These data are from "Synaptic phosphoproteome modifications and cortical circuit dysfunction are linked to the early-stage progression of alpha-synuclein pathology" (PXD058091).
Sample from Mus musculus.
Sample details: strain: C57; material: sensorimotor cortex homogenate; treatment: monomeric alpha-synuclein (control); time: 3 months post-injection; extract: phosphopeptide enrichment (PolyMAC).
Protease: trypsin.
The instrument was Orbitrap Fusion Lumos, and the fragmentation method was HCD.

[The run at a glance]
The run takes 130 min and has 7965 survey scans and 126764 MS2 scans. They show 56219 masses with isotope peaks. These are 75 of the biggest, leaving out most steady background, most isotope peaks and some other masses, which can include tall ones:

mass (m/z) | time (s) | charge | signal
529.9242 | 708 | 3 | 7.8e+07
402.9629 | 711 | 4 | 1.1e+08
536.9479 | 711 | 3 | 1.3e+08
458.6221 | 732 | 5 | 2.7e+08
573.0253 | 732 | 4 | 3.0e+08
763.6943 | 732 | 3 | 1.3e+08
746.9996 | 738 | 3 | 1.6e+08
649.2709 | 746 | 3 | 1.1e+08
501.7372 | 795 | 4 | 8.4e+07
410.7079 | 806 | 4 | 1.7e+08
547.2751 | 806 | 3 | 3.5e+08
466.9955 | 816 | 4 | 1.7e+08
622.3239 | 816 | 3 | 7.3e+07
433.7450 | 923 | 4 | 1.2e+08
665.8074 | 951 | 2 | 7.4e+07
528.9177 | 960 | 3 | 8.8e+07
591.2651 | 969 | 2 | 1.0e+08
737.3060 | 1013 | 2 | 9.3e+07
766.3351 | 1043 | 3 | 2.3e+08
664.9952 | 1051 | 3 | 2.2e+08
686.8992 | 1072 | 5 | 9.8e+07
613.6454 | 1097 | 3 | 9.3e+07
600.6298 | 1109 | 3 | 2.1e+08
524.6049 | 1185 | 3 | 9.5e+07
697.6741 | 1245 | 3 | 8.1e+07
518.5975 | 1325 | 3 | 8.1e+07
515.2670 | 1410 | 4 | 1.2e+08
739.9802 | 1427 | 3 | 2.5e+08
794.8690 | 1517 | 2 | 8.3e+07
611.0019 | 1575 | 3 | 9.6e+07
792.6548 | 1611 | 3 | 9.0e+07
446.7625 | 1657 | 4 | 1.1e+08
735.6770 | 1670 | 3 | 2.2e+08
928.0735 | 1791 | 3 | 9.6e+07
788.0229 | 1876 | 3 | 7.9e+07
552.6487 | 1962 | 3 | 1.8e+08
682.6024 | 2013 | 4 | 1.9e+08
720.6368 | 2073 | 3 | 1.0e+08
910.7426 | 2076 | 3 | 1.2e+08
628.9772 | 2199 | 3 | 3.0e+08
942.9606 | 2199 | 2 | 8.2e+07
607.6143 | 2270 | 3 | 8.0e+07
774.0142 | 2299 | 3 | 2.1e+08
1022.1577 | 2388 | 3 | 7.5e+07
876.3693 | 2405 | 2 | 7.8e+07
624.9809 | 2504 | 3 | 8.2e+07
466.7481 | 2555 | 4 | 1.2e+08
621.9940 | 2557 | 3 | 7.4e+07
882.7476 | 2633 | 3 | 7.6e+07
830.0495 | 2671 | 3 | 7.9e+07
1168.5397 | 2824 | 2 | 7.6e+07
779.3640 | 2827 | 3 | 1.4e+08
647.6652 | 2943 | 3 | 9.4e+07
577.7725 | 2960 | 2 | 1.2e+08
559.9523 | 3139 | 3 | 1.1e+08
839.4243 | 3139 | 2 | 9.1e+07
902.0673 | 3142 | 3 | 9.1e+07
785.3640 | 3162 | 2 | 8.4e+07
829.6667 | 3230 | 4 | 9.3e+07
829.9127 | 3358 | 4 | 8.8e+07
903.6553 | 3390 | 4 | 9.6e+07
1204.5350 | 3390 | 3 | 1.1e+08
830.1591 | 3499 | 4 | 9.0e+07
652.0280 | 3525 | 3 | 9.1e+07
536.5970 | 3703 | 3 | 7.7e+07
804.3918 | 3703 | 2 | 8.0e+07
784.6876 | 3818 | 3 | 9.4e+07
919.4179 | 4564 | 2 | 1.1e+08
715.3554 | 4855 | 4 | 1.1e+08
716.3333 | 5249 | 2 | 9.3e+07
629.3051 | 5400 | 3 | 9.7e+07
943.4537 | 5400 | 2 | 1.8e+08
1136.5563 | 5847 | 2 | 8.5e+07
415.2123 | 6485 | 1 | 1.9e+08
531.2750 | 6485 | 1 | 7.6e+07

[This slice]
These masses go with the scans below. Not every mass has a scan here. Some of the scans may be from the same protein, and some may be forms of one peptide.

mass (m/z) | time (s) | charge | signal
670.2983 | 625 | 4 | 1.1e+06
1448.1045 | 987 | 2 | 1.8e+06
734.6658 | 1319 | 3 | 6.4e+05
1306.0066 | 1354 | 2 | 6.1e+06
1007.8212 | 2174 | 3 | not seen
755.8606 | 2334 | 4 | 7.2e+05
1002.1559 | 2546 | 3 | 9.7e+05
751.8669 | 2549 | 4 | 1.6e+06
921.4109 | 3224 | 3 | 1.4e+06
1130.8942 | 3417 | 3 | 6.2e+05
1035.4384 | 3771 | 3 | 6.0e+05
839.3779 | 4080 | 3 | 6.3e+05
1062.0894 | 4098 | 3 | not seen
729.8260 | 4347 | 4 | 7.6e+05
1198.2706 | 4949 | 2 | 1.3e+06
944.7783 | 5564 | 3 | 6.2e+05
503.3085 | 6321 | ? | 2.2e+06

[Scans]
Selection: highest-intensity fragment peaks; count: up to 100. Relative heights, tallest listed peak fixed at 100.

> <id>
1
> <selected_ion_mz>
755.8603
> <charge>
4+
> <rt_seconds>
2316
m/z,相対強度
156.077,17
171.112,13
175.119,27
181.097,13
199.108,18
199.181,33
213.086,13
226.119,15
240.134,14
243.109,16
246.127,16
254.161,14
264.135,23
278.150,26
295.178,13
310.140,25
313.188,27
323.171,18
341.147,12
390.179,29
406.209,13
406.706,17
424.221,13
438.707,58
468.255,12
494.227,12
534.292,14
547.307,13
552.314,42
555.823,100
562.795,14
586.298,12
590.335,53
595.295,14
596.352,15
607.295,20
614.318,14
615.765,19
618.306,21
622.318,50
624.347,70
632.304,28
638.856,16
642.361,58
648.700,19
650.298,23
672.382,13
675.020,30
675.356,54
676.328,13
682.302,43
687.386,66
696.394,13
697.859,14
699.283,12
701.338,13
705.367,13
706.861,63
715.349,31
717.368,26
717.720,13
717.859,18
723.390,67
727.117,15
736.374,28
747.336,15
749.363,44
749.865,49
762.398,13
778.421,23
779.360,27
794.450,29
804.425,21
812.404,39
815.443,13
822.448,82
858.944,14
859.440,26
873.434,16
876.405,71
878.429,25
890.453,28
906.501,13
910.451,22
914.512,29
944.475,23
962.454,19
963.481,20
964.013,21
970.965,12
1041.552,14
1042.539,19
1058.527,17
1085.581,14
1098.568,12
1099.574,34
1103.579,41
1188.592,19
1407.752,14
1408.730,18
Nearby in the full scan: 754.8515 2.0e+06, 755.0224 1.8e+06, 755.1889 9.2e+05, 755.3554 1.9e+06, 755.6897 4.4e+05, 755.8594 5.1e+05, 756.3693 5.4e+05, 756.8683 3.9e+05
Assigned peaks: y1 at 156.077; b2 at 254.161; PSK-H2O internal at 295.178; PPD internal at 310.140; PSK internal at 313.188; PPQ internal at 323.171; y7 2+ at 390.179; y8-CH4SO 2+ at 406.706; y8 2+ at 438.707; PPDPS internal at 494.227; a6 at 596.352; y17 3+ at 607.295; y6-CH4SO at 618.306; PPDPSK internal at 622.318; b6 at 624.347; PPQPPD internal at 632.304; y6 at 682.302; y7-CH4SO at 715.349; y14-CH4SO 2+ at 717.368; y14 2+ at 749.363; y14 2+ 13C at 749.865; y7 at 779.360; a8 at 794.450; y8-CH4SO at 812.404; b8 at 822.448; y8 at 876.405; y17 2+ at 910.451; b11-H3PO4 at 1103.579; y11 at 1188.592
Interpretation: RPTTPAPTPTT[+79.9663]PPQPPDPSKPPPGPM[+15.9949]QH 55%; alternatively RPTTPAPTPT[+79.9663]TPPQPPDPSKPPPGPM[+15.9949]QH 30%; alternatively another sequence or form 15%
From: E3 ubiquitin-protein ligase PPP1R11 (Ppp1r11, A5A4Y9)

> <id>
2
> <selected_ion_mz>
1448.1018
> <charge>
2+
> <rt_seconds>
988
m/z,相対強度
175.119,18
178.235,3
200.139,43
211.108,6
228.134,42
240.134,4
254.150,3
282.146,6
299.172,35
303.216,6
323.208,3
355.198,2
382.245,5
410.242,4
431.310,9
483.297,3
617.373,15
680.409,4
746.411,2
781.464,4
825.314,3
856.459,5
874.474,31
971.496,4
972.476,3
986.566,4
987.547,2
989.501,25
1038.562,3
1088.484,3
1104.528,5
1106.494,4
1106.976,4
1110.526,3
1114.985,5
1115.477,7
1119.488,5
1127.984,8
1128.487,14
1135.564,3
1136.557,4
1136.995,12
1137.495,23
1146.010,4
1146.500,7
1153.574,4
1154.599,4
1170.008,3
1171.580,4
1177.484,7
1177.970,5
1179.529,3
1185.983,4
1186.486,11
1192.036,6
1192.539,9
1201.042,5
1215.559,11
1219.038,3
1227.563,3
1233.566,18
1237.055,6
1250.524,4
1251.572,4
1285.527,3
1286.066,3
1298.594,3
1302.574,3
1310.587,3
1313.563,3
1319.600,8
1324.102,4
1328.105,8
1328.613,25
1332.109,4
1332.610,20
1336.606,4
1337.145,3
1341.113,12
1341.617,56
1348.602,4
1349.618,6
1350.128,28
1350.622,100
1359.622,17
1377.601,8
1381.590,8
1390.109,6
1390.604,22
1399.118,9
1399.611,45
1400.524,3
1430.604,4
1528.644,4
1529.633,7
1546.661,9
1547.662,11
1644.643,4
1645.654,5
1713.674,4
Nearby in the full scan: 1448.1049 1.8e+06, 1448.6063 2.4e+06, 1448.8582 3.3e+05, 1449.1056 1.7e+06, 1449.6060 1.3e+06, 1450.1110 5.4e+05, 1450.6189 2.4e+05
Assigned peaks: y1 at 175.119; a2 at 200.139; b2-NH3 at 211.108; b2 at 228.134; PGV internal at 254.150; b3-NH3 at 282.146; b3 at 299.172; y2 at 303.216; PGVT internal at 355.198; KPGV internal at 382.245; b4-NH3 at 410.242; y3 at 431.310; y5 at 617.373; b7 at 680.409; y6 at 746.411; b8 at 781.464; y7-H2O at 856.459; y7 at 874.474; y8-H2O at 971.496; y8-NH3 at 972.476; y8 at 989.501; b11-H3PO4 at 1038.562; y9 at 1104.528; b12-H3PO4 at 1153.574; y21-H3PO4 2+ at 1185.983; y10-H2O at 1215.559; y10 at 1233.566; b12 at 1251.572; y11 at 1348.602; precursor-H3PO4 2+ at 1399.118; y13-H3PO4 at 1546.661; y13-H3PO4 13C at 1547.662; y13 at 1644.643; y13 13C at 1645.654
Interpretation: NLAKPGVTS[+79.9663]TSDS[+79.9663]EDEDDQEGEKKR 40%; alternatively NLAKPGVTSTS[+79.9663]DS[+79.9663]EDEDDQEGEKKR 35%; alternatively NLAKPGVTST[+79.9663]SDS[+79.9663]EDEDDQEGEKKR 20%
From: PC4 and SFRS1-interacting protein (Psip1, Q99JF8)

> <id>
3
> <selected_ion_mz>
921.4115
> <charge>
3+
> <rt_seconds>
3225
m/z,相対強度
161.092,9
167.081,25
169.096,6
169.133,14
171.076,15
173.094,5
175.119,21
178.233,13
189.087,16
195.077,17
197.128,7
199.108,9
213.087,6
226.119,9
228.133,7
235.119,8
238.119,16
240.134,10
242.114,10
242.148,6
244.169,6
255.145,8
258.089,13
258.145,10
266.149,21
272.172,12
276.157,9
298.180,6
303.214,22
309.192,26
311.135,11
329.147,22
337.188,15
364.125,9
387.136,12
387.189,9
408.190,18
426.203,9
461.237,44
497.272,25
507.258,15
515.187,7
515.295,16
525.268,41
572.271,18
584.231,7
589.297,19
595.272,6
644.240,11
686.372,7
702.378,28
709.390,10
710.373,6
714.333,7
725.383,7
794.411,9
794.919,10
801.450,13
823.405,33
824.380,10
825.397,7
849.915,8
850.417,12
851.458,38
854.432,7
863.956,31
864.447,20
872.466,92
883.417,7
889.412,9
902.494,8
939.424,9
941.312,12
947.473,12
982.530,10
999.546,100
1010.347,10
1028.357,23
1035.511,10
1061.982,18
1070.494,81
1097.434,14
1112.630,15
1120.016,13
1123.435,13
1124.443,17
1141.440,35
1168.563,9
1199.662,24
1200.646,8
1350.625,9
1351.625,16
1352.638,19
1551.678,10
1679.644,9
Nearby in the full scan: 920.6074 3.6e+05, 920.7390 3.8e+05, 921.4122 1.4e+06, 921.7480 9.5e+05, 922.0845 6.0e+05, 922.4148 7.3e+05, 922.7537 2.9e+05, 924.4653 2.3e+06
Assigned peaks: a2 at 161.092; b2-H2O at 171.076; b2 at 189.087; b3-H2O at 242.114; y2-H2O at 258.145; y2 at 276.157; b4-H3PO4 at 329.147; S[+79.9663]PV internal at 364.125; PC[+57.0215]E internal at 387.136; y3-NH3 at 387.189; b5-H3PO4 at 426.203; y4 at 461.237; b6-H3PO4 at 525.268; y5-NH3 at 572.271; y5 at 589.297; y6 at 702.378; y7 at 801.450; y8 at 902.494; y9-NH3 at 982.530; y9 at 999.546; y18-NH3 2+ at 1061.982; y18 2+ at 1070.494; y10 at 1112.630; y20 2+ at 1168.563; y11 at 1199.662
Interpretation: STAS[+79.9663]PVPC[+57.0215]EEQC[+57.0215]HSLPTVLQGQEK 95%
From: Junction-mediating and -regulatory protein (Jmy, Q9QXM1)

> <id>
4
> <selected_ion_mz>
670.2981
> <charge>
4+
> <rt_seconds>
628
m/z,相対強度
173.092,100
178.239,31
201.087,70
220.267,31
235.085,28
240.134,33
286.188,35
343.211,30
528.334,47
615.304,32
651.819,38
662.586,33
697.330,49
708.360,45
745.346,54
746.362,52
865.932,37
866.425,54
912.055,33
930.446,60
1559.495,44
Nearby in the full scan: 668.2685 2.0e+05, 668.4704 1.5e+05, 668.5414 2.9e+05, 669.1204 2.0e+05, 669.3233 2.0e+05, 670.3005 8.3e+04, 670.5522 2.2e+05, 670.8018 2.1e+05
Assigned peaks: a2 at 173.092; b2 at 201.087; y3 at 343.211; y5 at 528.334; y12 2+ at 651.819; y20 3+ at 697.330; y22 3+ at 745.346; y17 2+ at 865.932; y9 at 930.446
Interpretation: AEDEGSTEEGGKADEDKSDAEGKPAR 90%
From: Transcription elongation factor A protein-like 5 (Tceal5, Q8CCT4)

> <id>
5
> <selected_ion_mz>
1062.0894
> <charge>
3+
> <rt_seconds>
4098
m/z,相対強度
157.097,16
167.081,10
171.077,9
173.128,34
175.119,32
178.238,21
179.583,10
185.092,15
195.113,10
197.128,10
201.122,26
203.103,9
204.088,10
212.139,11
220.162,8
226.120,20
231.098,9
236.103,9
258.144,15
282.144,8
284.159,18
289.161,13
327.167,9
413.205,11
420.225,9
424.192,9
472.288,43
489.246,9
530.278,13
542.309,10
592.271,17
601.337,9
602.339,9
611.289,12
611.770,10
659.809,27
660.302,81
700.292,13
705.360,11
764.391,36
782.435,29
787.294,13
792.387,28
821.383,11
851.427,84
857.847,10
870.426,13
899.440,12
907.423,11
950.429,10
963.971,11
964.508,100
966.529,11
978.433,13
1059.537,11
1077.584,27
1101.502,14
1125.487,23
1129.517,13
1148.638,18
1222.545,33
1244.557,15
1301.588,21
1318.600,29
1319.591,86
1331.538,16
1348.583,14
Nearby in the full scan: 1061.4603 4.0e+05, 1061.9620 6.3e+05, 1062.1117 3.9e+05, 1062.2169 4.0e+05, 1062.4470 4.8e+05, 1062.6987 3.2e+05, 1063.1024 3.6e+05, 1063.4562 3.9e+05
Assigned peaks: b2 at 157.097; y1 at 175.119; b3 at 258.144; b4-H2O at 327.167; y4 at 472.288; y5 at 601.337; y6 at 764.391; y7 at 851.427; y8 at 964.508; y9 at 1077.584; y10 at 1148.638
Interpretation: GVTSNT[+79.9663]S[+79.9663]DS[+79.9663]ESSSKGQEDAILSYEPVTR 10%; alternatively GVTSNT[+79.9663]S[+79.9663]DSESSS[+79.9663]KGQEDAILSYEPVTR 10%; alternatively GVTS[+79.9663]NTS[+79.9663]DS[+79.9663]ESSSKGQEDAILSYEPVTR 10%; alternatively GVTS[+79.9663]NTS[+79.9663]DSESSS[+79.9663]KGQEDAILSYEPVTR 10%; alternatively another sequence or form 60%
From: Disks large homolog 3 (Dlg3, P70175), if the peptide is right

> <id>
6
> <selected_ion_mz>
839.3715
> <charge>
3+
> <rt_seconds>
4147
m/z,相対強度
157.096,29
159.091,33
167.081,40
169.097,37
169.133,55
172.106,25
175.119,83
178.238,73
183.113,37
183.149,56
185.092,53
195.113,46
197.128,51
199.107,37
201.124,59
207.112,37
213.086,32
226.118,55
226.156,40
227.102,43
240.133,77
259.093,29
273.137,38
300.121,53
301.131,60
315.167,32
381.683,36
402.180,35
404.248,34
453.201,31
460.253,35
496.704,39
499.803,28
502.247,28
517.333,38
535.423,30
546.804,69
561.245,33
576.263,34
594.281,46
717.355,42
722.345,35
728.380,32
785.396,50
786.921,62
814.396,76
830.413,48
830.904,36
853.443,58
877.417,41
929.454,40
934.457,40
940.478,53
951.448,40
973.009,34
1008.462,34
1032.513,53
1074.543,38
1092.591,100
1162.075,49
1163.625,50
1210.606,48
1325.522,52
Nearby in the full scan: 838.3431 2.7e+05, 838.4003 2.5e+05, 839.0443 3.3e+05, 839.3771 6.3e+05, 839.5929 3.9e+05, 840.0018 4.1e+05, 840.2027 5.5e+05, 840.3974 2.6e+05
Assigned peaks: a2 at 273.137; PSD internal at 300.121; b2 at 301.131; b3 at 402.180; y3 at 404.248; b8-H3PO4 2+ at 453.201; b9-H3PO4 2+ at 496.704; y4 at 517.333; y9 2+ at 546.804; PSDYI internal at 576.263; y14 2+ at 814.396; y9 at 1092.591; y10 at 1163.625; b12-H3PO4 at 1325.522
Interpretation: HYTVGS[+79.9663]YDSFDAPSDYIIKEK isolated at M+1 35%; alternatively HYTVGSY[+79.9663]DSFDAPSDYIIKEK isolated at M+1 35%; alternatively HYT[+79.9663]VGSYDSFDAPSDYIIKEK isolated at M+1 10%; alternatively HYTVGSYDS[+79.9663]FDAPSDYIIKEK isolated at M+1 5%
From: a variant or close relative of SH3 and multiple ankyrin repeat domains protein 1 (Shank1, D3YZU1)

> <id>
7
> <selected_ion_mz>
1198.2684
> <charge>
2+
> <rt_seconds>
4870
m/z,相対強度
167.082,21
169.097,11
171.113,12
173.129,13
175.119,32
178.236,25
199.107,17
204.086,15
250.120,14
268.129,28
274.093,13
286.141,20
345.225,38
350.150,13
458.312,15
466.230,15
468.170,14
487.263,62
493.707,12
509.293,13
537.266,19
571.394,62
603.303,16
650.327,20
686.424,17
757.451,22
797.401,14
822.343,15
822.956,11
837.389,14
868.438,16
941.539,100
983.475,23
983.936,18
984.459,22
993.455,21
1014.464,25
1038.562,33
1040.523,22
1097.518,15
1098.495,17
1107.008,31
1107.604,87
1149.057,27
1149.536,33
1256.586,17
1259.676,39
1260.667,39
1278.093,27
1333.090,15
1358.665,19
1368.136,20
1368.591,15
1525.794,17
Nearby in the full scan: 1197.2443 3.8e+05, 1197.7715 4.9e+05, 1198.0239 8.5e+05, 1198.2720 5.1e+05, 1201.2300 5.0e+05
Assigned peaks: no assignments
Interpretation: none found

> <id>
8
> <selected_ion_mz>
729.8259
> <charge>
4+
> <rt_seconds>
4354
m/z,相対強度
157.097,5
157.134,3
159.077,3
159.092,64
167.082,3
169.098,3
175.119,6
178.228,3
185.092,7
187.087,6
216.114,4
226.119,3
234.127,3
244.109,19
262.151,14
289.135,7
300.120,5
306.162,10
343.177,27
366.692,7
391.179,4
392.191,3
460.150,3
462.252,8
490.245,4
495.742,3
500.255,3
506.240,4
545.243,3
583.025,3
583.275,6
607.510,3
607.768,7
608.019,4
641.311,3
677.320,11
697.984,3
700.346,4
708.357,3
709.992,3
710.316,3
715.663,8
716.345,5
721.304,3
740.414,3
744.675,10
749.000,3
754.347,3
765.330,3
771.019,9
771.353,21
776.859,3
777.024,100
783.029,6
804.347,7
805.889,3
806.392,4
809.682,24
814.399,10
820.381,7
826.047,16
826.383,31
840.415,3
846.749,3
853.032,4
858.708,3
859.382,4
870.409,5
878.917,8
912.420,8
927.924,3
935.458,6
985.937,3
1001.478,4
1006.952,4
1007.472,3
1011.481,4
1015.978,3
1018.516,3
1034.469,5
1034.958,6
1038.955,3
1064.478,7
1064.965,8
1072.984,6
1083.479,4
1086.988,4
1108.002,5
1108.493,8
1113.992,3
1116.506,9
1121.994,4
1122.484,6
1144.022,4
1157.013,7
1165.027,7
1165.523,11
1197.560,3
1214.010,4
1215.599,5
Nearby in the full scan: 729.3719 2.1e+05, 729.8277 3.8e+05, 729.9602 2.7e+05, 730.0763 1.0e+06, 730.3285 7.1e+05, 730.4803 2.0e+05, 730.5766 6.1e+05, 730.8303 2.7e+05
Assigned peaks: b2 at 157.097; imm(W) at 159.092; y1 at 175.119; y2 at 262.151; PSD internal at 300.120; b3 at 343.177; y6 2+ at 366.692; GWF internal at 391.179; PSDC[+57.0215] internal at 460.150; a4 at 462.252; b4 at 490.245; y12-H3PO4 2+ at 700.346; y17 3+ at 709.992; b7-H2O at 771.353; y20 3+ at 809.682; y14-H3PO4 2+ at 814.399; y21 3+ at 858.708; y15-H3PO4 2+ at 878.917; y15 2+ at 927.924; y16-H3PO4 2+ at 935.458; y17 2+ at 1064.478; y18-H3PO4 2+ at 1072.984; y19-H3PO4 2+ at 1116.506; y18 2+ at 1121.994; y20-H3PO4 2+ at 1165.027; y20-H3PO4 2+ 13C at 1165.523; y20 2+ at 1214.010
Interpretation: VGWFPSDC[+57.0215]LEEVANRS[+79.9663]QEGRQESR 98%
From: SH3 and multiple ankyrin repeat domains protein 1 (Shank1, D3YZU1)

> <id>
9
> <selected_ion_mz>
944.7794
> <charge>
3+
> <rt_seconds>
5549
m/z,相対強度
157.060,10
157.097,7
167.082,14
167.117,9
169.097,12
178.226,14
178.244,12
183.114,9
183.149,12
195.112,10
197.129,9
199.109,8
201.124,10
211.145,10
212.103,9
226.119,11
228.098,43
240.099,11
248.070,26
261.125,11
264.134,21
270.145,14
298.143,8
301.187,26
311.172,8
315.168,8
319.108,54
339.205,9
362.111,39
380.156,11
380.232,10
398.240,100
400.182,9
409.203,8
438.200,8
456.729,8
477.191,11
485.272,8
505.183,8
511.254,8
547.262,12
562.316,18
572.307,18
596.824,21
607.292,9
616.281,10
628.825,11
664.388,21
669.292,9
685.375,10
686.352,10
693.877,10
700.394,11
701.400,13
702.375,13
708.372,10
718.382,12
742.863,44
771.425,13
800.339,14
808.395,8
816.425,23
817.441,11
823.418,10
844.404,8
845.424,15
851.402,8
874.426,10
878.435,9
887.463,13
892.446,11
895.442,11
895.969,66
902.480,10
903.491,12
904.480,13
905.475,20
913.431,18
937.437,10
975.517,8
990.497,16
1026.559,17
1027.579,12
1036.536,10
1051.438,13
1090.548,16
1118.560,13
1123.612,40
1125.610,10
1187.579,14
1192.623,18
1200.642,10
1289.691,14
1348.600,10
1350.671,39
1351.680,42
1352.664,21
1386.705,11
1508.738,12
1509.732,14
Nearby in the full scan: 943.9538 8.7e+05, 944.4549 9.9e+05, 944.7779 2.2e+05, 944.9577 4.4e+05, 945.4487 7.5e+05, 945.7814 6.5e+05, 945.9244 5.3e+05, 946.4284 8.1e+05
Assigned peaks: b2 at 248.070; y3 at 301.187; b3 at 319.108; PPS[+79.9663] internal at 362.111; y4-H2O at 380.232; y4 at 398.240; PTSN internal at 400.182; a4 at 477.191; y5 at 485.272; b4 at 505.183; y11 2+ at 562.316; y6 at 572.307; y12-H3PO4 2+ at 596.824; y7 at 685.375; y14-H3PO4 2+ at 693.877; y14 2+ at 742.863; y8 at 816.425; y10 at 1026.559; b9 at 1051.438; y11 at 1123.612; y12-H3PO4 at 1192.623; y13-H3PO4 at 1289.691; b12 at 1348.600
Interpretation: SC[+57.0215]AWPTSNFSPLPPS[+79.9663]PPIMISSPPGK 99%
From: Protein enabled homolog (Enah, Q03173)

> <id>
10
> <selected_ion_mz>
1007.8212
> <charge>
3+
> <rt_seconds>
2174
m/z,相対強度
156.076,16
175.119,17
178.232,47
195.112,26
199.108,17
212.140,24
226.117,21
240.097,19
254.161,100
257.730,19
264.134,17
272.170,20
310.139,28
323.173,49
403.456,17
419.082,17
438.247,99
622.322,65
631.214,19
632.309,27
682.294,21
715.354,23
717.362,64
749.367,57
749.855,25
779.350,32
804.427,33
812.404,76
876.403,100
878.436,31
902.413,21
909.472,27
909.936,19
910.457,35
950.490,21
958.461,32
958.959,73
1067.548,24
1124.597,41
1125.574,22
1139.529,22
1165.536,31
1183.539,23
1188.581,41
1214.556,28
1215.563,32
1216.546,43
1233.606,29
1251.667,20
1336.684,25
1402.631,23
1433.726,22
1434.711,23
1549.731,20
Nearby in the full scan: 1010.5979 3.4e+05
Assigned peaks: y1 at 156.076; b2 at 254.161; PPD internal at 310.139; PPQ internal at 323.173; b4-H3PO4 at 438.247; PTTPPQ internal at 622.322; y6 at 682.294; y7-CH4SO at 715.354; y14-CH4SO 2+ at 717.362; y14 2+ at 749.367; y7 at 779.350; b8-H3PO4 at 804.427; y8-CH4SO at 812.404; y8 at 876.403; b8 at 902.413; b11-H2O at 1183.539; y11 at 1188.581; y14-CH4SO at 1433.726
Interpretation: RPTT[+79.9663]PAPTPTTPPQPPDPSKPPPGPM[+15.9949]QH isolated at M+1 60%; alternatively RPT[+79.9663]TPAPTPTTPPQPPDPSKPPPGPM[+15.9949]QH isolated at M+1 15%; alternatively RPTTPAPT[+79.9663]PTTPPQPPDPSKPPPGPM[+15.9949]QH isolated at M+1 10%
From: E3 ubiquitin-protein ligase PPP1R11 (Ppp1r11, A5A4Y9)

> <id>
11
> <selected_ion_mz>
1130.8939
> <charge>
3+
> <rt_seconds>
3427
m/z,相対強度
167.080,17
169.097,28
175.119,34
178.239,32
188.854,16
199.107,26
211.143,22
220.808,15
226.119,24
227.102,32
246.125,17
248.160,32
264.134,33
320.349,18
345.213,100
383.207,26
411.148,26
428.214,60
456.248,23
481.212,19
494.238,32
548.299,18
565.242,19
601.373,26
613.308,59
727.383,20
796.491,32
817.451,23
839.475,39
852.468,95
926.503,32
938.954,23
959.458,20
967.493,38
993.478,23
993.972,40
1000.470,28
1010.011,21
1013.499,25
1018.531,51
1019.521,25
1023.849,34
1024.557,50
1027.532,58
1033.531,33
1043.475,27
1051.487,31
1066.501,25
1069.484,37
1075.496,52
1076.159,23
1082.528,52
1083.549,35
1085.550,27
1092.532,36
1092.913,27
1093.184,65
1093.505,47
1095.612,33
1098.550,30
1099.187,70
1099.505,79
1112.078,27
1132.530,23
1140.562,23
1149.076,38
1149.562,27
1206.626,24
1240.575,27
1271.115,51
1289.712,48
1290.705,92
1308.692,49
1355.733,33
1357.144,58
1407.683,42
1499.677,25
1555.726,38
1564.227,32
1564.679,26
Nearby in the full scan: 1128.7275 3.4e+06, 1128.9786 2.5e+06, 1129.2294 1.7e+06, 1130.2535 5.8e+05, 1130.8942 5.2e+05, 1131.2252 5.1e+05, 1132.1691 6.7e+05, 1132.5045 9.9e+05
Assigned peaks: y2 at 248.160; y3 at 345.213; y4-NH3 at 456.248; b7 at 613.308; y7 at 796.491; b9 at 839.475; b10 at 926.503; y11 at 1095.612; y23-H3PO4 2+ at 1140.562; y13 at 1289.712
Interpretation: RGAAAADLLSSS[+79.9663]PESQHGGTQPPGGGQPLLQPTK 45%; alternatively RGAAAADLLSS[+79.9663]SPESQHGGTQPPGGGQPLLQPTK 30%; alternatively RGAAAADLLSSSPES[+79.9663]QHGGTQPPGGGQPLLQPTK 5%; alternatively another sequence or form 20%
From: Tyrosine-protein phosphatase non-receptor type 23 (Ptpn23, Q6PB44)

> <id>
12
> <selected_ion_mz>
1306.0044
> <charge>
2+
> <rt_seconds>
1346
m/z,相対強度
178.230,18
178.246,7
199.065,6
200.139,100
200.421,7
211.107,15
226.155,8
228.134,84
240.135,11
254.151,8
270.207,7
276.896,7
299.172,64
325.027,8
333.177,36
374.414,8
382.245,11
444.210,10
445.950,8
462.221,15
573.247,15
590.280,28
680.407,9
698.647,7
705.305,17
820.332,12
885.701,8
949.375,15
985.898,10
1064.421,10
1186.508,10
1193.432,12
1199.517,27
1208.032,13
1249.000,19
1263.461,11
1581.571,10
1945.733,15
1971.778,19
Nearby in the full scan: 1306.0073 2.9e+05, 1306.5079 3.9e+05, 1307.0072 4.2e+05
Assigned peaks: a2 at 200.139; b2-NH3 at 211.107; KP internal at 226.155; b2 at 228.134; PGV internal at 254.151; b3 at 299.172; y3 at 333.177; KPGV internal at 382.245; y4-H2O at 444.210; y4 at 462.221; y5-NH3 at 573.247; y5 at 590.280; b7 at 680.407; y6 at 705.305; y7 at 820.332; y8 at 949.375; y10 at 1193.432; y22 2+ at 1249.000
Interpretation: NLAKPGVTSTS[+79.9663]DS[+79.9663]EDEDDQEGEK 20%; alternatively NLAKPGVTS[+79.9663]TSDS[+79.9663]EDEDDQEGEK 15%; alternatively NLAKPGVTS[+79.9663]TS[+79.9663]DSEDEDDQEGEK 10%; alternatively NLAKPGVT[+79.9663]STSDS[+79.9663]EDEDDQEGEK 10%; alternatively another sequence or form 45%
From: PC4 and SFRS1-interacting protein (Psip1, Q99JF8), if the peptide is right

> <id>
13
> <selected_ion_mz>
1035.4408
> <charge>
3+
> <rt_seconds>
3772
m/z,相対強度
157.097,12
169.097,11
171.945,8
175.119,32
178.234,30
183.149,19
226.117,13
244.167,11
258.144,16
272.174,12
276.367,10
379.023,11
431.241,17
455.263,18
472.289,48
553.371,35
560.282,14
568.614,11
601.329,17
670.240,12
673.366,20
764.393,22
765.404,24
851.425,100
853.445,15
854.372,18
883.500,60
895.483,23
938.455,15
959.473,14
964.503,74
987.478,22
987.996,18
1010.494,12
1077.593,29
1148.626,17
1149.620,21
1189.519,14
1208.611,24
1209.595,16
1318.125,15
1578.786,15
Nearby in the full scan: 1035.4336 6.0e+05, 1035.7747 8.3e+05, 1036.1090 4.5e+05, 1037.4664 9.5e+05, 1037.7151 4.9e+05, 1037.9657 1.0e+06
Assigned peaks: b2 at 157.097; y1 at 175.119; b3 at 258.144; y4-NH3 at 455.263; y4 at 472.289; y5 at 601.329; y6 at 764.393; y7 at 851.425; y15 2+ at 853.445; y8 at 964.503; y9 at 1077.593; y10 at 1148.626; y10 13C at 1149.620; y21 2+ at 1189.519
Interpretation: GVTS[+79.9663]NTSDSES[+79.9663]SSKGQEDAILSYEPVTR 10%; alternatively GVTS[+79.9663]NTSDS[+79.9663]ESSSKGQEDAILSYEPVTR 10%; alternatively GVTSNTS[+79.9663]DS[+79.9663]ESSSKGQEDAILSYEPVTR 10%; alternatively GVTSNTS[+79.9663]DSES[+79.9663]SSKGQEDAILSYEPVTR 10%; alternatively another sequence or form 60%
From: Disks large homolog 3 (Dlg3, P70175), if the peptide is right

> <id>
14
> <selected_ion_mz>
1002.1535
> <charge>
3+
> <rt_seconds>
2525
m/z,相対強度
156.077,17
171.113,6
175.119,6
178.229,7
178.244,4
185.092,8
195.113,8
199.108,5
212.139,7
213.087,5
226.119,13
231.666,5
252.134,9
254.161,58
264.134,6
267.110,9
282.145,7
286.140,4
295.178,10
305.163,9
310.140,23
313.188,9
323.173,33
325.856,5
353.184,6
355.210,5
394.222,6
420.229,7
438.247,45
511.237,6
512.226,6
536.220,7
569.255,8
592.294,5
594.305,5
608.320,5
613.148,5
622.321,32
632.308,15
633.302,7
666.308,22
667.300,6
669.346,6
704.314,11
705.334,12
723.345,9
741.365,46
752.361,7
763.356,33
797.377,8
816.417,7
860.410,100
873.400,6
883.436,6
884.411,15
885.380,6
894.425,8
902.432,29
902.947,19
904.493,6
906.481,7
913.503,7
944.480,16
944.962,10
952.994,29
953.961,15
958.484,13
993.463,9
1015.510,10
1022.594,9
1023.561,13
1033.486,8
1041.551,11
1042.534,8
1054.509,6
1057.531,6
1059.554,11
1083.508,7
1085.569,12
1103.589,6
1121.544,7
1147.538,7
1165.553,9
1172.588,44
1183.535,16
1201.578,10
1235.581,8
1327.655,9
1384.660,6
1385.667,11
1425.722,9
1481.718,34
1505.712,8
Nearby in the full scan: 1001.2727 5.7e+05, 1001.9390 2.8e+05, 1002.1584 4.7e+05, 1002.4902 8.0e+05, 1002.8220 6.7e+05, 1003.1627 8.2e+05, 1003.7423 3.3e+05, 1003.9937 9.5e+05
Assigned peaks: y1 at 156.077; PT-CO internal at 171.113; PS internal at 185.092; PP internal at 195.113; PT internal at 199.108; PD internal at 213.087; PQ internal at 226.119; PPG internal at 252.134; b2 at 254.161; y2-NH3 at 267.110; PSK-H2O internal at 295.178; PPD internal at 310.140; PSK internal at 313.188; PPQ internal at 323.173; b3 at 355.210; b4-H3PO4 at 438.247; PGPMQ internal at 511.237; y4 at 512.226; b4 at 536.220; y5 at 569.255; PTTPPQ internal at 622.321; PPQPPD internal at 632.308; y6 at 666.308; b6 at 704.314; y14 2+ at 741.365; y7 at 763.356; y8 at 860.410; b8-H2O at 884.411; b8-NH3 at 885.380; y17 2+ at 902.432; y10-H2O at 1057.531; b11-H3PO4 at 1103.589; b21 2+ at 1121.544; y11 at 1172.588; b11-H2O at 1183.535; b11 at 1201.578; y13 at 1384.660; y14 at 1481.718; b14-H2O at 1505.712
Interpretation: RPTT[+79.9663]PAPTPTTPPQPPDPSKPPPGPMQH 95%
From: E3 ubiquitin-protein ligase PPP1R11 (Ppp1r11, A5A4Y9)

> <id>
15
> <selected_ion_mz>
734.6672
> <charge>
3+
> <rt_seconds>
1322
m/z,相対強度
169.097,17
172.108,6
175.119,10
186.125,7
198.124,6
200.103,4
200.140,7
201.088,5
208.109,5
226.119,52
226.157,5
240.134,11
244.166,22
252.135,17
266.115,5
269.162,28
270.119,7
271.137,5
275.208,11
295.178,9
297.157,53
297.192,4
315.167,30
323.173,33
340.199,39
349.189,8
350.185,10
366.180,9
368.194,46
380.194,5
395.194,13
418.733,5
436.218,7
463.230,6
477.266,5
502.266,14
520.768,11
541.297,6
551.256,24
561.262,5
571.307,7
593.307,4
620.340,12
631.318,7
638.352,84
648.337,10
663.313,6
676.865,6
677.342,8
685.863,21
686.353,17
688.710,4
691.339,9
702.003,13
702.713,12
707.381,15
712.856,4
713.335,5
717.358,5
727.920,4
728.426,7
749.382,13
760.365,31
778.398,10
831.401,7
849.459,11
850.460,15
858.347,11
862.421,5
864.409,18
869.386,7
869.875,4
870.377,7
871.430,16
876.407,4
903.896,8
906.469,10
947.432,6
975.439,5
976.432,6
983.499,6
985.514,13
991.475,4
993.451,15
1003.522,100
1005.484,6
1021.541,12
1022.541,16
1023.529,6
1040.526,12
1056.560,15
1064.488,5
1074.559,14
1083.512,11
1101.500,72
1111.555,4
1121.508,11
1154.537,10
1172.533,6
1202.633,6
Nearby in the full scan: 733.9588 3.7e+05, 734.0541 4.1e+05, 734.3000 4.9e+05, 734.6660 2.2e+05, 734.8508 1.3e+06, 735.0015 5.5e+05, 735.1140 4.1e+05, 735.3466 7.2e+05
Assigned peaks: y2 at 275.208; y4 at 477.266; b10-H3PO4 2+ at 520.768; y11 2+ at 561.262; b5 at 571.307; y6 at 648.337; precursor-H3PO4 3+ at 702.003; y7 at 749.382; y8 at 864.409; y9-H2O at 975.439; y9-NH3 at 976.432; b9-H3PO4 at 983.499; y9 at 993.451; b10-H3PO4 at 1040.526; y10 at 1064.488; precursor 2+ at 1101.500; b11-H3PO4 at 1111.555; y11 at 1121.508
Interpretation: KLEEALS[+79.9663]TEGAEDTGNSDKK 60%; alternatively KLEEALST[+79.9663]EGAEDTGNSDKK 25%
From: Protein phosphatase 1G (Ppm1g, Q61074)

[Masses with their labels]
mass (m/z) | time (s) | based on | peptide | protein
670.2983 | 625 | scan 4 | AEDEGSTEEGGKADEDKSDAEGKPAR | Tceal5
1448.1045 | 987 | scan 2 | NLAKPGVTS[+79.9663]TSDS[+79.9663]EDEDDQEGEKKR (site uncertain) | Psip1
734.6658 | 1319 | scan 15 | KLEEALS[+79.9663]TEGAEDTGNSDKK (site uncertain) | Ppm1g
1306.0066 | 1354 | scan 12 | NLAKPGVTSTS[+79.9663]DS[+79.9663]EDEDDQEGEK (only a guess) | Psip1, if the peptide is right
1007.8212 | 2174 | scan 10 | RPTT[+79.9663]PAPTPTTPPQPPDPSKPPPGPM[+15.9949]QH isolated at M+1 (site uncertain) | Ppp1r11
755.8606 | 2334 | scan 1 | RPTTPAPTPTT[+79.9663]PPQPPDPSKPPPGPM[+15.9949]QH (site uncertain) | Ppp1r11
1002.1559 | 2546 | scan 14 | RPTT[+79.9663]PAPTPTTPPQPPDPSKPPPGPMQH | Ppp1r11
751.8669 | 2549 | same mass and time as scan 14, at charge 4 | RPTT[+79.9663]PAPTPTTPPQPPDPSKPPPGPMQH | Ppp1r11
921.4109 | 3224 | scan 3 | STAS[+79.9663]PVPC[+57.0215]EEQC[+57.0215]HSLPTVLQGQEK | Jmy
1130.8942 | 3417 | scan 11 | RGAAAADLLSSS[+79.9663]PESQHGGTQPPGGGQPLLQPTK (site uncertain) | Ptpn23
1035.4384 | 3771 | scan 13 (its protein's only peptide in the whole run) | GVTS[+79.9663]NTSDSES[+79.9663]SSKGQEDAILSYEPVTR (only a guess) | Dlg3, if the peptide is right (rests on one peptide)
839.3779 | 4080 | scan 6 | HYTVGS[+79.9663]YDSFDAPSDYIIKEK isolated at M+1 (site uncertain) | a variant or close relative of Shank1
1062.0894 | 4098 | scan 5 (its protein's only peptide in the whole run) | GVTSNT[+79.9663]S[+79.9663]DS[+79.9663]ESSSKGQEDAILSYEPVTR (only a guess) | Dlg3, if the peptide is right (rests on one peptide)
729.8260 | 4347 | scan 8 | VGWFPSDC[+57.0215]LEEVANRS[+79.9663]QEGRQESR | Shank1
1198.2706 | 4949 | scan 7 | unknown | -
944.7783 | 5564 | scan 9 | SC[+57.0215]AWPTSNFSPLPPS[+79.9663]PPIMISSPPGK | Enah
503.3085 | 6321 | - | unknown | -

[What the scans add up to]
- Scans 6 and 8: 2 peptides of SH3 and multiple ankyrin repeat domains protein 1 (Shank1, D3YZU1) or of its close relatives.